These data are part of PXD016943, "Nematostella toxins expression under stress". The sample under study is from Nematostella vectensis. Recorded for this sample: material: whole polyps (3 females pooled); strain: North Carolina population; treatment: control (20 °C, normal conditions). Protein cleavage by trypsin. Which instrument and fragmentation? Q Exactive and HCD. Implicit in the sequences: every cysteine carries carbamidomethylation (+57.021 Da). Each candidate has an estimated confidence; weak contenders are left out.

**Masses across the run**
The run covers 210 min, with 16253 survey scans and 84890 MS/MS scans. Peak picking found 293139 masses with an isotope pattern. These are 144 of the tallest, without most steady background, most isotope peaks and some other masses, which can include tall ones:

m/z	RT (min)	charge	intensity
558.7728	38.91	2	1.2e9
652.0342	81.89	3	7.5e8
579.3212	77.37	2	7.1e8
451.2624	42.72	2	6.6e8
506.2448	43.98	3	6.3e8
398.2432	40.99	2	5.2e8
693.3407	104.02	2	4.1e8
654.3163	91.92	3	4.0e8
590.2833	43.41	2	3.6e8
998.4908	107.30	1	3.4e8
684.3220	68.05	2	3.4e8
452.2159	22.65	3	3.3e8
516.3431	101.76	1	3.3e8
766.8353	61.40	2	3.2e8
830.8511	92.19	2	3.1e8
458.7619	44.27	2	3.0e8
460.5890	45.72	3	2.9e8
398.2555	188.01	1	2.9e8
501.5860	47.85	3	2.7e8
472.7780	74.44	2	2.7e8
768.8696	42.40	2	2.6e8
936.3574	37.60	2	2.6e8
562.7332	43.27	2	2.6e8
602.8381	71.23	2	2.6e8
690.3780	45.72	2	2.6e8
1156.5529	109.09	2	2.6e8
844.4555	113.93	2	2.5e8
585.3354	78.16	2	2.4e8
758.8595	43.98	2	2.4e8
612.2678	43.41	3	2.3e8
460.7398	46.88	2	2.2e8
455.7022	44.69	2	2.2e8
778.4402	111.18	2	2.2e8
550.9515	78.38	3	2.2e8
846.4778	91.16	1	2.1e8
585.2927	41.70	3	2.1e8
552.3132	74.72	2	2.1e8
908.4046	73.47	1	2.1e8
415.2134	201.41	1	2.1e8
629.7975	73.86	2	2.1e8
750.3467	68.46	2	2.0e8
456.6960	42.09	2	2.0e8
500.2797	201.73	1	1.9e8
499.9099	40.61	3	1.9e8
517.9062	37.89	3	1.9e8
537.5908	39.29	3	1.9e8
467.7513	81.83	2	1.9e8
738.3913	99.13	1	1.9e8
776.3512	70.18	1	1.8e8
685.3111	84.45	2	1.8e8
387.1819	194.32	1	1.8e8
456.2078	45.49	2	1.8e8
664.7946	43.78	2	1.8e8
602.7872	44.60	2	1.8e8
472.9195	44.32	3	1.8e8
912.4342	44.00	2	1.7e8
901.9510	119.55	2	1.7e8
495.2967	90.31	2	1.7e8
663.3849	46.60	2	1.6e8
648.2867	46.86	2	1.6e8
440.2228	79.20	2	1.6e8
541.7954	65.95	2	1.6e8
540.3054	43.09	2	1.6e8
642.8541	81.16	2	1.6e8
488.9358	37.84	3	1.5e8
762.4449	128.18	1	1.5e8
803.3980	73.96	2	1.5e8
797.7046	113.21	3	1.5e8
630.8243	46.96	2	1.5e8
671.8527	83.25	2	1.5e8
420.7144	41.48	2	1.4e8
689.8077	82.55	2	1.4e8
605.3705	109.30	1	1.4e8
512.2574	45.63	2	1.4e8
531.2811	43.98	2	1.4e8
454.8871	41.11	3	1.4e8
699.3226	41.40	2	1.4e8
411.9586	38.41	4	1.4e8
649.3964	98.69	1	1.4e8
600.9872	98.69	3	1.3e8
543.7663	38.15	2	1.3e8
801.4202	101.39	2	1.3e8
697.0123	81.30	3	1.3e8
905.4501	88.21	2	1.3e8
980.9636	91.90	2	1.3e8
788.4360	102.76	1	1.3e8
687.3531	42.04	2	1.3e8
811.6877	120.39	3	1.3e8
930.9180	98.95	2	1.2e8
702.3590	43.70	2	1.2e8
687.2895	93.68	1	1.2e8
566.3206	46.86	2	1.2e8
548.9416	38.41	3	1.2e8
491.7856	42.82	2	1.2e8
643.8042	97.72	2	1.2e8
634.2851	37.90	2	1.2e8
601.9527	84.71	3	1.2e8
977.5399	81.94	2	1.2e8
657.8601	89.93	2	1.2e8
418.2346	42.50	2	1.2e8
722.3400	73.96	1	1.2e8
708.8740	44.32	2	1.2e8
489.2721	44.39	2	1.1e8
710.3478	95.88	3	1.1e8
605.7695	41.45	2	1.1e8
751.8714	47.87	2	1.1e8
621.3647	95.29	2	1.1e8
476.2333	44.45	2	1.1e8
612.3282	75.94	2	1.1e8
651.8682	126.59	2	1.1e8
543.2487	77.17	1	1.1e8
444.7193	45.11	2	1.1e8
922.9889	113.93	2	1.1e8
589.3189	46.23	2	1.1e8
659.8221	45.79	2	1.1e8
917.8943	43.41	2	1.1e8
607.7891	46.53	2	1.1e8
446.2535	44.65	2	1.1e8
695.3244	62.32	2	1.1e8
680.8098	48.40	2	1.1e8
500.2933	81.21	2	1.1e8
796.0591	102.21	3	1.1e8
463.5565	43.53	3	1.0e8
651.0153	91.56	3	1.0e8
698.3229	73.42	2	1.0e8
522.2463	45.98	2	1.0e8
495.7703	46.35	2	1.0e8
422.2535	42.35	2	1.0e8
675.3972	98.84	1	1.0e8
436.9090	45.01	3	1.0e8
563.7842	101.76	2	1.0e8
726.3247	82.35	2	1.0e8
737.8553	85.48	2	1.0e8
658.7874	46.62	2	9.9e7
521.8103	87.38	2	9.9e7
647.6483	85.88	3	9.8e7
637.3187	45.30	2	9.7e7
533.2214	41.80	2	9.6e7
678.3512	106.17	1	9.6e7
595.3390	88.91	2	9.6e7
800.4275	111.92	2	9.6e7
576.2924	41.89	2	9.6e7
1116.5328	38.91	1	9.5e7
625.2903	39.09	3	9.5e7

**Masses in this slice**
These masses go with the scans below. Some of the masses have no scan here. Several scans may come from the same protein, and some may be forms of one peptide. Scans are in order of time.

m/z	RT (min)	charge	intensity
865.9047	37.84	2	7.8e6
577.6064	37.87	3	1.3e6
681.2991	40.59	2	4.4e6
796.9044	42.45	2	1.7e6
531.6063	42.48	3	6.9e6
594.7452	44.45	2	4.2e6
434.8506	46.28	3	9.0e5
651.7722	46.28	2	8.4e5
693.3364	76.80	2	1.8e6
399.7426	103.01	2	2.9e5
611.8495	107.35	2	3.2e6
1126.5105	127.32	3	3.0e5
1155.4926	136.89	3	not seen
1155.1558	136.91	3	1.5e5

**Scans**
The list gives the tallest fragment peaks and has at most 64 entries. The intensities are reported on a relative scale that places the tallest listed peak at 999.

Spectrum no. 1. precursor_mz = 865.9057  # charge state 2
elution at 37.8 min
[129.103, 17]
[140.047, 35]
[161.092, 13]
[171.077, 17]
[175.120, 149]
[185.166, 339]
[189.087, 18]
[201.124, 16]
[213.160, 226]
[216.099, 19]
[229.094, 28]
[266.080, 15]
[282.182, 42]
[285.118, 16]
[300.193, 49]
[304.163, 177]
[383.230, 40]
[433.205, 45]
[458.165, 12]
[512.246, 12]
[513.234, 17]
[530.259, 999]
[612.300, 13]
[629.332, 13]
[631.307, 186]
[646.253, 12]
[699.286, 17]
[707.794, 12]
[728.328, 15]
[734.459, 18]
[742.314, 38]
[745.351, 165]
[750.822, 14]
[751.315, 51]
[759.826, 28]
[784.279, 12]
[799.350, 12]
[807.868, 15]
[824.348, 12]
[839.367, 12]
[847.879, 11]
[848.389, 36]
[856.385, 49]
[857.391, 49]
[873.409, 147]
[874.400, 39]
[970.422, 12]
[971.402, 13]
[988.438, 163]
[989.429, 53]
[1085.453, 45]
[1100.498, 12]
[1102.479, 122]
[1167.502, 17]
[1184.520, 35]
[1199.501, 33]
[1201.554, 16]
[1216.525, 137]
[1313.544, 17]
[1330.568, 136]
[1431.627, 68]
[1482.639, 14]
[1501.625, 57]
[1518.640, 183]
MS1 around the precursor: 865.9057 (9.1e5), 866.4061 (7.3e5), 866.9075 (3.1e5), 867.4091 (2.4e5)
Ranking:
* VLSTNNNDQNTPEER | near certain
Source protein: Uncharacterized protein (NEMVEDRAFT_v1g177334, A7RFX6)
Marked peaks: 175.120: y1 | 304.163: y2 | 433.205: y3 | 530.259: y4 | 631.307: y5 | 745.351: y6 | 873.409: y7 | 988.438: y8 | 1102.479: y9 | 1216.525: y10 | 1330.568: y11 | 1431.627: y12 | 1518.640: y13 | 759.826: y13++ | 213.160: b2 | 300.193: b3 | 629.332: b6 | 1100.498: b10 | 1201.554: b11 | 512.246: y4-H2O | 513.234: y4-NH3 | 728.328: y6-NH3 | 856.385: y7-NH3 | 970.422: y8-H2O | 971.402: y8-NH3 | 1085.453: y9-NH3 | 1199.501: y10-NH3 | 1313.544: y11-NH3 | 707.794: y12-NH3++ | 1501.625: y13-NH3 | 750.822: y13-H2O++ | 751.315: y13-NH3++ | 282.182: b3-H2O | 383.230: b4-H2O | 612.300: b6-NH3 | 1184.520: b11-NH3 | 185.166: a2 | 857.391: precursor-NH3++ | 161.092: internal-ST-CO | 171.077: internal-ST-H2O | 189.087: internal-ST | 201.124: internal-LS | 216.099: internal-TN | 229.094: internal-NN | 458.165: internal-NNND

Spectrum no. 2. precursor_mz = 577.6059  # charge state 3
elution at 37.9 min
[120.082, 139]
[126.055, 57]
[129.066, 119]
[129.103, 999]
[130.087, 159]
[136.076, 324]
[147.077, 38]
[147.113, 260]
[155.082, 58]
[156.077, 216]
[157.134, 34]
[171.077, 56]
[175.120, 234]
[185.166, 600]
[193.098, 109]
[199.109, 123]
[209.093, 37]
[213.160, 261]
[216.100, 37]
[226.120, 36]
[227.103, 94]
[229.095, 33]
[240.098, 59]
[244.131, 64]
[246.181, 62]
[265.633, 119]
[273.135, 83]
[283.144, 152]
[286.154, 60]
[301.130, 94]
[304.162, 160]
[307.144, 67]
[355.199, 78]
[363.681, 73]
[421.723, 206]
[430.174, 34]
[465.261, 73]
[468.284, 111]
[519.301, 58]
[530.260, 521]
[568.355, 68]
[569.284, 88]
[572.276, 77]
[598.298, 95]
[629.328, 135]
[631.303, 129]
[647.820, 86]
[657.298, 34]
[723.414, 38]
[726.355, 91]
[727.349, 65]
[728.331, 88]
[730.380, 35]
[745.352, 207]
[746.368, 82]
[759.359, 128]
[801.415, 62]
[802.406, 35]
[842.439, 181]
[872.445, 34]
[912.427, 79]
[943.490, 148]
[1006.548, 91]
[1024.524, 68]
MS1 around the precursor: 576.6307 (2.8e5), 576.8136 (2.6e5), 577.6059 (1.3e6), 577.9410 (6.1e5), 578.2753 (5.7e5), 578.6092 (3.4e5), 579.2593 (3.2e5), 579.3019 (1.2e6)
The same neutral mass as scan 1, in a different charge state and at about the same time. Shared peaks include that scan's b2, b6, y1, y2, y4, y5 and y6.
Ranking:
* VLSTNNNDQNTPEER | near certain
Source protein: Uncharacterized protein (NEMVEDRAFT_v1g177334, A7RFX6)
Marked peaks: 175.120: y1 | 304.162: y2 | 530.260: y4 | 265.633: y4++ | 631.303: y5 | 745.352: y6 | 213.160: b2 | 629.328: b6 | 286.154: y2-H2O | 728.331: y6-NH3 | 185.166: a2

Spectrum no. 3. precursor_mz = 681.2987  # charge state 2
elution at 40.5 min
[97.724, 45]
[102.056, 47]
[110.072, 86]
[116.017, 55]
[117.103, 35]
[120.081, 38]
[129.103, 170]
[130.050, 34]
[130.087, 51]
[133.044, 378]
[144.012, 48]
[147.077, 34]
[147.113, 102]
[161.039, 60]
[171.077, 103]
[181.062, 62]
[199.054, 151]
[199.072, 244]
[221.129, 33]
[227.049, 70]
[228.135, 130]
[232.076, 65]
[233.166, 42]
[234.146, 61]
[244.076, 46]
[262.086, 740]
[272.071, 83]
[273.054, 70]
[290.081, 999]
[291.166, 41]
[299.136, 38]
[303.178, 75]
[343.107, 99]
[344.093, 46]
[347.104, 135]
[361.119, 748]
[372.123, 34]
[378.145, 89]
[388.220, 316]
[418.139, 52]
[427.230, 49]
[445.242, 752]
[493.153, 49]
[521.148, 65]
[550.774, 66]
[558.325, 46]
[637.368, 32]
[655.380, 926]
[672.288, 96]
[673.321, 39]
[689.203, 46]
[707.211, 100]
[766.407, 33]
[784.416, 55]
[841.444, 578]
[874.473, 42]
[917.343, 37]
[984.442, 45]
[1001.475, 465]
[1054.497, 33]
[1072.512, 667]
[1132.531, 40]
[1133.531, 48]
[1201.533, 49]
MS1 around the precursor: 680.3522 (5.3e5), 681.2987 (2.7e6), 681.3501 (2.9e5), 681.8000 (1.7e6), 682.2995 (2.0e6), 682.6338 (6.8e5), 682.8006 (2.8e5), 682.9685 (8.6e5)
Ranking:
* CEACGEPIGPGSK | near certain
Source protein: Uncharacterized protein (NEMVEDRAFT_v1g177334, A7RFX6)
Marked peaks: 147.113: y1 | 234.146: y2 | 291.166: y3 | 388.220: y4 | 445.242: y5 | 558.325: y6 | 655.380: y7 | 784.416: y8 | 841.444: y9 | 1001.475: y10 | 1072.512: y11 | 290.081: b2 | 361.119: b3 | 521.148: b4 | 707.211: b6 | 917.343: b8 | 129.103: y1-H2O | 130.087: y1-NH3 | 427.230: y5-H2O | 637.368: y7-H2O | 766.407: y8-H2O | 984.442: y10-NH3 | 1054.497: y11-H2O | 272.071: b2-H2O | 343.107: b3-H2O | 689.203: b6-H2O | 133.044: a1 | 262.086: a2 | 493.153: a4 | 672.288: precursor-H2O++ | 232.076: internal-AC | 299.136: internal-GPGS | 347.104: internal-CGE | 418.139: internal-EACG | 102.056: Imm-E

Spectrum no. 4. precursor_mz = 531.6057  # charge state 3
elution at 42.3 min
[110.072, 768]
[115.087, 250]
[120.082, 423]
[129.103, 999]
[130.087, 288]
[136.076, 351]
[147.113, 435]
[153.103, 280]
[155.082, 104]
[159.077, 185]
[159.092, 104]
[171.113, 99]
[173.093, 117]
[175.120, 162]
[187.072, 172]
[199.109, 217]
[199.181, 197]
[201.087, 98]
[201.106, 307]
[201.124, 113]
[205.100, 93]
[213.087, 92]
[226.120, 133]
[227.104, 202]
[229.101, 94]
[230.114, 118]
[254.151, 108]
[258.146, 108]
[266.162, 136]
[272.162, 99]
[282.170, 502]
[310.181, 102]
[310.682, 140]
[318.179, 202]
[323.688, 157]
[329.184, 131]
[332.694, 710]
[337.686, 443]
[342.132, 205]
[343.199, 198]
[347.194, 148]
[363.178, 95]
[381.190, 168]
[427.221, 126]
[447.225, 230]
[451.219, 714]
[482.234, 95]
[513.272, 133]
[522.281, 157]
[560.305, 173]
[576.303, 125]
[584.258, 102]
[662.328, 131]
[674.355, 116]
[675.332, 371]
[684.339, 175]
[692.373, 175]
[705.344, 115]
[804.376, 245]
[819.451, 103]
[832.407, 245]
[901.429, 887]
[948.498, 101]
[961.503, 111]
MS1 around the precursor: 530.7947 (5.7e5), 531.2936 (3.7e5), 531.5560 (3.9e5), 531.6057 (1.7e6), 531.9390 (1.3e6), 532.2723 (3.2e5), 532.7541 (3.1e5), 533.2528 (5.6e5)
Ranking:
* HKDPLTPEDIEGNK | near certain
Source protein: Uncharacterized protein (NEMVEDRAFT_v1g177334, A7RFX6)
Marked peaks: 147.113: y1 | 318.179: y3 | 447.225: y4 | 560.305: y5 | 675.332: y6 | 804.376: y7 | 901.429: y8 | 451.219: y8++ | 266.162: b2 | 381.190: b3 | 692.373: b6 | 129.103: y1-H2O | 130.087: y1-NH3 | 363.178: b3-H2O | 337.686: b6-H2O++ | 342.132: internal-PED | 427.221: internal-DPLT | 584.258: internal-PEDIE | 110.072: Imm-H

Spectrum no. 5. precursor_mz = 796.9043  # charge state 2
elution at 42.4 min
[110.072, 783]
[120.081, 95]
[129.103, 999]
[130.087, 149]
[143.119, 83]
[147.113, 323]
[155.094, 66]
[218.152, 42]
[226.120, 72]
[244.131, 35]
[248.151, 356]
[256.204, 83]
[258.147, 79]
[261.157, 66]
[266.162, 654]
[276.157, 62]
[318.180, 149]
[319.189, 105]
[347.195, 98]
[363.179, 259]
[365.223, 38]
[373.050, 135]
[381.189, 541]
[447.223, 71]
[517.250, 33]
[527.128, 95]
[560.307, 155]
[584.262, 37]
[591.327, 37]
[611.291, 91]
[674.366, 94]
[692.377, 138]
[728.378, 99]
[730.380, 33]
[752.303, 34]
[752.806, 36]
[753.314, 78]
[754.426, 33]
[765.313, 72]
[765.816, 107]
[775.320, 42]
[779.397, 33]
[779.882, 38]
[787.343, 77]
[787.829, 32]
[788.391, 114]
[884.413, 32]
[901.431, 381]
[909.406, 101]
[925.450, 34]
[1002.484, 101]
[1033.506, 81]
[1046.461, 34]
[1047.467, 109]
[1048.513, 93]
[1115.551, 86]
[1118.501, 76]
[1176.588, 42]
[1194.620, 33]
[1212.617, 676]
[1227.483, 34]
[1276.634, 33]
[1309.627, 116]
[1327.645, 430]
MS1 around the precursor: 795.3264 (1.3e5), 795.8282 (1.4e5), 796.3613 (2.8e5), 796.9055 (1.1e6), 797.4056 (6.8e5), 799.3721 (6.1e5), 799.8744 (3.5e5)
The same neutral mass as scan 4, at another charge and at about the same time. Recurring here: that scan's b2, b3, b6, y1, y3, y4, y5 and y8.
Ranking:
* HKDPLTPEDIEGNK | near certain
Source protein: Uncharacterized protein (NEMVEDRAFT_v1g177334, A7RFX6)
Marked peaks: 147.113: y1 | 261.157: y2 | 318.180: y3 | 447.223: y4 | 560.307: y5 | 901.431: y8 | 1002.484: y9 | 1115.551: y10 | 1212.617: y11 | 1327.645: y12 | 728.378: y13++ | 266.162: b2 | 381.189: b3 | 591.327: b5 | 692.377: b6 | 1033.506: b9 | 517.250: b9++ | 129.103: y1-H2O | 130.087: y1-NH3 | 244.131: y2-NH3 | 787.343: y7-NH3 | 884.413: y8-NH3 | 1194.620: y11-H2O | 1309.627: y12-H2O | 248.151: b2-H2O | 363.179: b3-H2O | 674.366: b6-H2O | 788.391: precursor-NH3++ | 584.262: internal-PEDIE | 110.072: Imm-H

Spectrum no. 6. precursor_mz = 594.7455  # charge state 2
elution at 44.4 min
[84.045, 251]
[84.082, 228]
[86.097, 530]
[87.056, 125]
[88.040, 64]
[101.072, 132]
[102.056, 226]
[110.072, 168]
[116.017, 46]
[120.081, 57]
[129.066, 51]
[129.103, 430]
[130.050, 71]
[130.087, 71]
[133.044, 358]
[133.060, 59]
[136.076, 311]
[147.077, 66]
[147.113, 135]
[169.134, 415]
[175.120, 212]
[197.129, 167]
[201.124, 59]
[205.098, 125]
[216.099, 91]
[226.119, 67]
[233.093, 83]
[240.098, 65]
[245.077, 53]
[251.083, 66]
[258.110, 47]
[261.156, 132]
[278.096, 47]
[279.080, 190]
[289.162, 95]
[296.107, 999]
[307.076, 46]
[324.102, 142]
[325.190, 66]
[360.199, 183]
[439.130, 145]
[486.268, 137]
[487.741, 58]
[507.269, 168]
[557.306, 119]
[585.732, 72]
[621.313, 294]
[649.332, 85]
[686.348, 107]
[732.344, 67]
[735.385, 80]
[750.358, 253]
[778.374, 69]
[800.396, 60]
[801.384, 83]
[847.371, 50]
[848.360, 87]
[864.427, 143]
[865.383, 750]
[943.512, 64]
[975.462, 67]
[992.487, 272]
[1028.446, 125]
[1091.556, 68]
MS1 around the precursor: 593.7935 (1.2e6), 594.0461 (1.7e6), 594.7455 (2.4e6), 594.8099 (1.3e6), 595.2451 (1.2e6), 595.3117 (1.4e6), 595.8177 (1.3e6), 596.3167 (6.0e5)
Ranking:
* CYDENFANR | near certain
Source protein: Uncharacterized protein (NEMVEDRAFT_v1g177334, A7RFX6)
Marked peaks: 175.120: y1 | 289.162: y2 | 360.199: y3 | 507.269: y4 | 621.313: y5 | 750.358: y6 | 865.383: y7 | 1028.446: y8 | 324.102: b2 | 439.130: b3 | 732.344: y6-H2O | 847.371: y7-H2O | 848.360: y7-NH3 | 133.044: a1 | 296.107: a2 | 585.732: precursor-H2O++ | 245.077: internal-DE | 84.045: Imm-E-H2O | 87.056: Imm-N | 88.040: Imm-D | 102.056: Imm-E | 120.081: Imm-F | 136.076: Imm-Y

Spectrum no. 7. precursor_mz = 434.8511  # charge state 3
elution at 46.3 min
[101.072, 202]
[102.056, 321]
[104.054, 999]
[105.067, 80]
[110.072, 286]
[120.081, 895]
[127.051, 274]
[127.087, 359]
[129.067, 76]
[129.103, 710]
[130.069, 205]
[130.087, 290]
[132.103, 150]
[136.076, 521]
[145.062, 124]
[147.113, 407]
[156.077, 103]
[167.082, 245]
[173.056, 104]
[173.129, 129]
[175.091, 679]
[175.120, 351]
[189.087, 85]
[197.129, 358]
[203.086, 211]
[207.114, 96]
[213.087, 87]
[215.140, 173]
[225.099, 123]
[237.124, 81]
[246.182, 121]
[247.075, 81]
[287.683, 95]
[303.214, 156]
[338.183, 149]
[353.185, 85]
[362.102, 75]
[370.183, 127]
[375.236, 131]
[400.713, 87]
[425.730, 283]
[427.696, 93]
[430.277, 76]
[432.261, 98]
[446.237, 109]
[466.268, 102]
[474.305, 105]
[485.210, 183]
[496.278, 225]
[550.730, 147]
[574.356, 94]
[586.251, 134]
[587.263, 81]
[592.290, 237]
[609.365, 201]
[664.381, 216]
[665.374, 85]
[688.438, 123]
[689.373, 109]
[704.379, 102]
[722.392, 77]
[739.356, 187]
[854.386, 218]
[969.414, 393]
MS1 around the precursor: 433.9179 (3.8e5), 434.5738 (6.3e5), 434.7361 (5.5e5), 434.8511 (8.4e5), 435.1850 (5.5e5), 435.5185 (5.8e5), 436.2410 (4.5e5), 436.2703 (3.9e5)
Ranking:
* MAMDDFCEKR | near certain
Source protein: Uncharacterized protein (NEMVEDRAFT_v1g177334, A7RFX6)
Marked peaks: 175.120: y1 | 303.214: y2 | 432.261: y3 | 592.290: y4 | 739.356: y5 | 370.183: y5++ | 854.386: y6 | 427.696: y6++ | 969.414: y7 | 485.210: y7++ | 550.730: y8++ | 586.251: y9++ | 203.086: b2 | 175.091: a2 | 362.102: internal-MDD | 102.056: Imm-E | 104.054: Imm-M | 120.081: Imm-F

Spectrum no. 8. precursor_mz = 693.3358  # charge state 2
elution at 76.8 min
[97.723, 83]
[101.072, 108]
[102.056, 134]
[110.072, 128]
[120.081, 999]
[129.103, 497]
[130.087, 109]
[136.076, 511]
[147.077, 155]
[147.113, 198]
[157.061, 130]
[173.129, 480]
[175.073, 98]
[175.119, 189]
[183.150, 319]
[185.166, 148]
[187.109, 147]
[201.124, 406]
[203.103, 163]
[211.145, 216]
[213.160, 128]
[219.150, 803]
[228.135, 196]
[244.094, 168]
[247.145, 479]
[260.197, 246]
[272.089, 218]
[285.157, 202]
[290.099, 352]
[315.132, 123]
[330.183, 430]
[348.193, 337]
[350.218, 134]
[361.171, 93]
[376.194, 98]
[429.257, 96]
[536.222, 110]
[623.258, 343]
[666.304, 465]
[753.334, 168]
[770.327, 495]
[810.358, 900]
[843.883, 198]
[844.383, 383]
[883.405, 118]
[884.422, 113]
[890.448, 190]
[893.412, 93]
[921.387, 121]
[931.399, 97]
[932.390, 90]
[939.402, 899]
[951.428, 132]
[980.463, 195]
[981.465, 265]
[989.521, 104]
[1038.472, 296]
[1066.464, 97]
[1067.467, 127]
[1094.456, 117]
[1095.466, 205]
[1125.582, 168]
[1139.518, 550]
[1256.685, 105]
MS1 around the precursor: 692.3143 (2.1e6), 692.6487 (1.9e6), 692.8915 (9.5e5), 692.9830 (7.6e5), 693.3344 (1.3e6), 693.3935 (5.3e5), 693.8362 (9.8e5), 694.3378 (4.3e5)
Ranking:
* FVTVEGSPSCFR | near certain
Source protein: Uncharacterized protein (NEMVEDRAFT_v1g177334, A7RFX6)
Marked peaks: 175.119: y1 | 666.304: y5 | 753.334: y6 | 810.358: y7 | 939.402: y8 | 1038.472: y9 | 1139.518: y10 | 247.145: b2 | 348.193: b3 | 921.387: y8-H2O | 330.183: b3-H2O | 219.150: a2 | 173.129: internal-VT-CO | 201.124: internal-VT | 102.056: Imm-E | 120.081: Imm-F

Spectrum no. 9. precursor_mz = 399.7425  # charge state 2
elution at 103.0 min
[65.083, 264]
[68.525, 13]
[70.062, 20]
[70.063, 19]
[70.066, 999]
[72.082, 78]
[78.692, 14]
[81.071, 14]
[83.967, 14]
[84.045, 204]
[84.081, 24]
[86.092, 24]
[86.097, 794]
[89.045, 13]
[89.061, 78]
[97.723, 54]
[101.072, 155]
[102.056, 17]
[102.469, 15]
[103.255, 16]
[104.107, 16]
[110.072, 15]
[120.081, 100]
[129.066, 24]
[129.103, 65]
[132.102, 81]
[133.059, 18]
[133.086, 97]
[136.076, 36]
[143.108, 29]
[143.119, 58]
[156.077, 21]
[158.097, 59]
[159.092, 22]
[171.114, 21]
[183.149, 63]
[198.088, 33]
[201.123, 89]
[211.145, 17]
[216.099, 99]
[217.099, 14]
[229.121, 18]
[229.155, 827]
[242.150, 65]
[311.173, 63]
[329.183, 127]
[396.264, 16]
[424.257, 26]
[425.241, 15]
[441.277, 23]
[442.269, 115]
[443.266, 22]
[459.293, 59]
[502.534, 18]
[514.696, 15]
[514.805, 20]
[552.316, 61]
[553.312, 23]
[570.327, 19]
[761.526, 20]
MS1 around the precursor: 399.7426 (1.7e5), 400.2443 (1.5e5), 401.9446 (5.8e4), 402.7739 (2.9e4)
Ranking:
* QLSLQIP | likely
Source protein: Uncharacterized protein (NEMVEDRAFT_v1g177334, A7RFX6), if the peptide is right
Marked peaks: 229.155: y2 | 242.150: b2 | 329.183: b3 | 442.269: b4 | 570.327: b5 | 211.145: y2-H2O | 311.173: b3-H2O | 424.257: b4-H2O | 425.241: b4-NH3 | 552.316: b5-H2O | 101.072: a1 | 201.123: internal-LS | 70.066: Imm-P | 84.045: Imm-Q-NH3 | 86.097: Imm-L/I

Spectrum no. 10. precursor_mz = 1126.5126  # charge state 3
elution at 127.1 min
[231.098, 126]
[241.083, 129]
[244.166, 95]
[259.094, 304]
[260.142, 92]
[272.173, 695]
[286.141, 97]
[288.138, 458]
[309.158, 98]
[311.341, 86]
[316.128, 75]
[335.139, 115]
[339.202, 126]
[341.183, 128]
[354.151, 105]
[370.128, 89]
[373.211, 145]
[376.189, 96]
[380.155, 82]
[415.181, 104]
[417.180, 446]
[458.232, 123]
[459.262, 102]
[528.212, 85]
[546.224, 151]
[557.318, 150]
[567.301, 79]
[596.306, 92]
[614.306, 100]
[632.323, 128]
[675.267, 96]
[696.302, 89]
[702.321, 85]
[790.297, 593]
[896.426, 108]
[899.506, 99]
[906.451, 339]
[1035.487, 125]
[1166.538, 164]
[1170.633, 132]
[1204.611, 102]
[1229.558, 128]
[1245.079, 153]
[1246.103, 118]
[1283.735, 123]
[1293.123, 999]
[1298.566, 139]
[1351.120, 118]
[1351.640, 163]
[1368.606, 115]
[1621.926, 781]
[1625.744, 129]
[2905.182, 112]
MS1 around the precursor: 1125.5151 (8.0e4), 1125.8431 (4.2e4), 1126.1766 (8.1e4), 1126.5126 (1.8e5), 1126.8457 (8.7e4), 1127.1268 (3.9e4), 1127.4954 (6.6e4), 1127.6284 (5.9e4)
Ranking:
* MGVEEEDPPMLQGSHLQQAMMEGYEWVPR via the M+3 peak | toss-up
* MGVEEEDPPMLQGSHLQQ(deam)AMMEGYEWVPR via the M+2 peak | long shot
* MGVEEEDPPMLQGSHLQ(deam)QAMMEGYEWVPR via the M+2 peak | long shot
* MGVEEEDPPMLQ(deam)GSHLQQAMMEGYEWVPR via the M+2 peak | long shot
The extra dalton could be deamidation or an isotope peak.
Source protein: Uncharacterized protein (NEMVEDRAFT_v1g177334, A7RFX6)
Marked peaks, assuming the first: 272.173: y2 | 557.318: y4 | 906.451: y7 | 1035.487: y8 | 1166.538: y9 | 1368.606: y11 | 1293.123: y22++ | 288.138: b3 | 417.180: b4 | 546.224: b5 | 675.267: b6 | 790.297: b7 | 528.212: b5-H2O | 260.142: a3 | 231.098: internal-EE-CO | 241.083: internal-EE-H2O | 259.094: internal-EE | 286.141: internal-GVE | 316.128: internal-EW | 415.181: internal-GVEE | 567.301: internal-PPMLQ

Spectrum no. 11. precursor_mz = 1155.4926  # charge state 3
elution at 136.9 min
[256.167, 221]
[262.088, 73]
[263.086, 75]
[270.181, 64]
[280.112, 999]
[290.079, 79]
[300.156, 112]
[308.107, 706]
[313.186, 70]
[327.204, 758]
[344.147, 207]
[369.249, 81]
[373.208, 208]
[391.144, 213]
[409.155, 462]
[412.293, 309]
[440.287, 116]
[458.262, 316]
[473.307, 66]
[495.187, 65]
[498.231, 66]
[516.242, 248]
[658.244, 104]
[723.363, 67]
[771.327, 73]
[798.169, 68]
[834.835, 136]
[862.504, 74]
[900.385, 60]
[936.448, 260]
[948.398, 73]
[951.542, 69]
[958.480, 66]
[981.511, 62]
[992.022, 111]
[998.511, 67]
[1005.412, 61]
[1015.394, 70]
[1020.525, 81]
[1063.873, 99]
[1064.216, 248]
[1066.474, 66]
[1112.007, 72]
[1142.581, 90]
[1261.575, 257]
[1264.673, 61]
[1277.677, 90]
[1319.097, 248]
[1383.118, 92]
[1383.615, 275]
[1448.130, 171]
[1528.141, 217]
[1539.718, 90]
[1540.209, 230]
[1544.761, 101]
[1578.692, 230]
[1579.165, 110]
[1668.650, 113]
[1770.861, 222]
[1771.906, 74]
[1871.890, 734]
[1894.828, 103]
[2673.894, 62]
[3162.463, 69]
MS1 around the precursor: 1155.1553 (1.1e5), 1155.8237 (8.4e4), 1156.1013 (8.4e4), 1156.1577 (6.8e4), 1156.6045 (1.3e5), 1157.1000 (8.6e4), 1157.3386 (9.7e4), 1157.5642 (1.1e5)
Ranking:
* CFTCEEDGELLVDLIYCSKDDEIYCCR via the M+2 peak | very likely
Source protein: Uncharacterized protein (NEMVEDRAFT_v1g177334, A7RFX6)
Marked peaks: 495.187: y3 | 658.244: y4 | 771.327: y5 | 900.385: y6 | 1015.394: y7 | 1668.650: y12 | 834.835: y12++ | 1894.828: y14 | 1005.412: y15++ | 1383.118: y22++ | 308.107: b2 | 409.155: b3 | 391.144: b3-H2O | 280.112: a2 | 300.156: internal-GEL | 1383.615: y22++ iso1

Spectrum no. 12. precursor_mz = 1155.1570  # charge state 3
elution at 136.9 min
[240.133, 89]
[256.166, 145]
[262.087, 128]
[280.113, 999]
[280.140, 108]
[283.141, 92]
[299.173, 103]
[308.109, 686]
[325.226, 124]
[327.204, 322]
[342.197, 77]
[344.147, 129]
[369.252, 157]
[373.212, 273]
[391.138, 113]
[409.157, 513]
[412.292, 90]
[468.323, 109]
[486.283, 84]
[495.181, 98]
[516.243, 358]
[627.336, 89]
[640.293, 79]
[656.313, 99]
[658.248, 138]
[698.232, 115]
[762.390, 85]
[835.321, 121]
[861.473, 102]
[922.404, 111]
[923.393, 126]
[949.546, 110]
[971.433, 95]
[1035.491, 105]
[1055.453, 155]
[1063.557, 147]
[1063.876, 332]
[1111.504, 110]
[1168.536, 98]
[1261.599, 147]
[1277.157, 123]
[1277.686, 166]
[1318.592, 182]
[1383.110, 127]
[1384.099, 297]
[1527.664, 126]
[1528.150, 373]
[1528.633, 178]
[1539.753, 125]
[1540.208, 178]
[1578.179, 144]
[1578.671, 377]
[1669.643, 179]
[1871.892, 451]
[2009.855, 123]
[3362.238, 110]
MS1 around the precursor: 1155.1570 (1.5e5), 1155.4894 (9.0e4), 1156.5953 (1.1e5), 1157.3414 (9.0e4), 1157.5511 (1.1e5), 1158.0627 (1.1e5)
Ranking:
* CFTCEEDGELLVDLIYCSKDDEIYCCR via the M+1 peak | very likely
Source protein: Uncharacterized protein (NEMVEDRAFT_v1g177334, A7RFX6)
Marked peaks: 495.181: y3 | 658.248: y4 | 2009.855: y15 | 1111.504: y17++ | 1318.592: y21++ | 1383.110: y22++ | 1527.664: y24++ | 1578.179: y25++ | 308.109: b2 | 409.157: b3 | 698.232: b5 | 391.138: b3-H2O | 280.113: a2 | 1578.671: y25++ iso1

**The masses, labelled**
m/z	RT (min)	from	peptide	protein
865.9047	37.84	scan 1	VLSTNNNDQNTPEER	Uncharacterized protein (A7RFX6)
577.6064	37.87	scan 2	VLSTNNNDQNTPEER	Uncharacterized protein (A7RFX6)
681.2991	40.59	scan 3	CEACGEPIGPGSK	Uncharacterized protein (A7RFX6)
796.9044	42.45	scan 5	HKDPLTPEDIEGNK	Uncharacterized protein (A7RFX6)
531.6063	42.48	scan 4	HKDPLTPEDIEGNK	Uncharacterized protein (A7RFX6)
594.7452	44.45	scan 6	CYDENFANR	Uncharacterized protein (A7RFX6)
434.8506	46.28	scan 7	MAMDDFCEKR	Uncharacterized protein (A7RFX6)
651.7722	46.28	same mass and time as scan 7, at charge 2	MAMDDFCEKR	Uncharacterized protein (A7RFX6)
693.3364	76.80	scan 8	FVTVEGSPSCFR	Uncharacterized protein (A7RFX6)
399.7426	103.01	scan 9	QLSLQIP (uncertain)	Uncharacterized protein (A7RFX6), if the peptide is right
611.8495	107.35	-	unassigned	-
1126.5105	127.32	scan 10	MGVEEEDPPMLQGSHLQQAMMEGYEWVPR via the M+3 peak (uncertain)	Uncharacterized protein (A7RFX6)
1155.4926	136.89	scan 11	CFTCEEDGELLVDLIYCSKDDEIYCCR via the M+2 peak	Uncharacterized protein (A7RFX6)
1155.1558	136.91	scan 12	CFTCEEDGELLVDLIYCSKDDEIYCCR via the M+1 peak	Uncharacterized protein (A7RFX6)

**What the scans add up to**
- Scans 1, 2, 3, 4, 5, 6, 7, 8, 10, 11 and 12: 8 peptides of Uncharacterized protein (NEMVEDRAFT_v1g177334, A7RFX6). These scans cover residues 20-33, 64-107, 164-173, 222-248 and 297-330 of its 554 residues. Scan 9 may belong here too.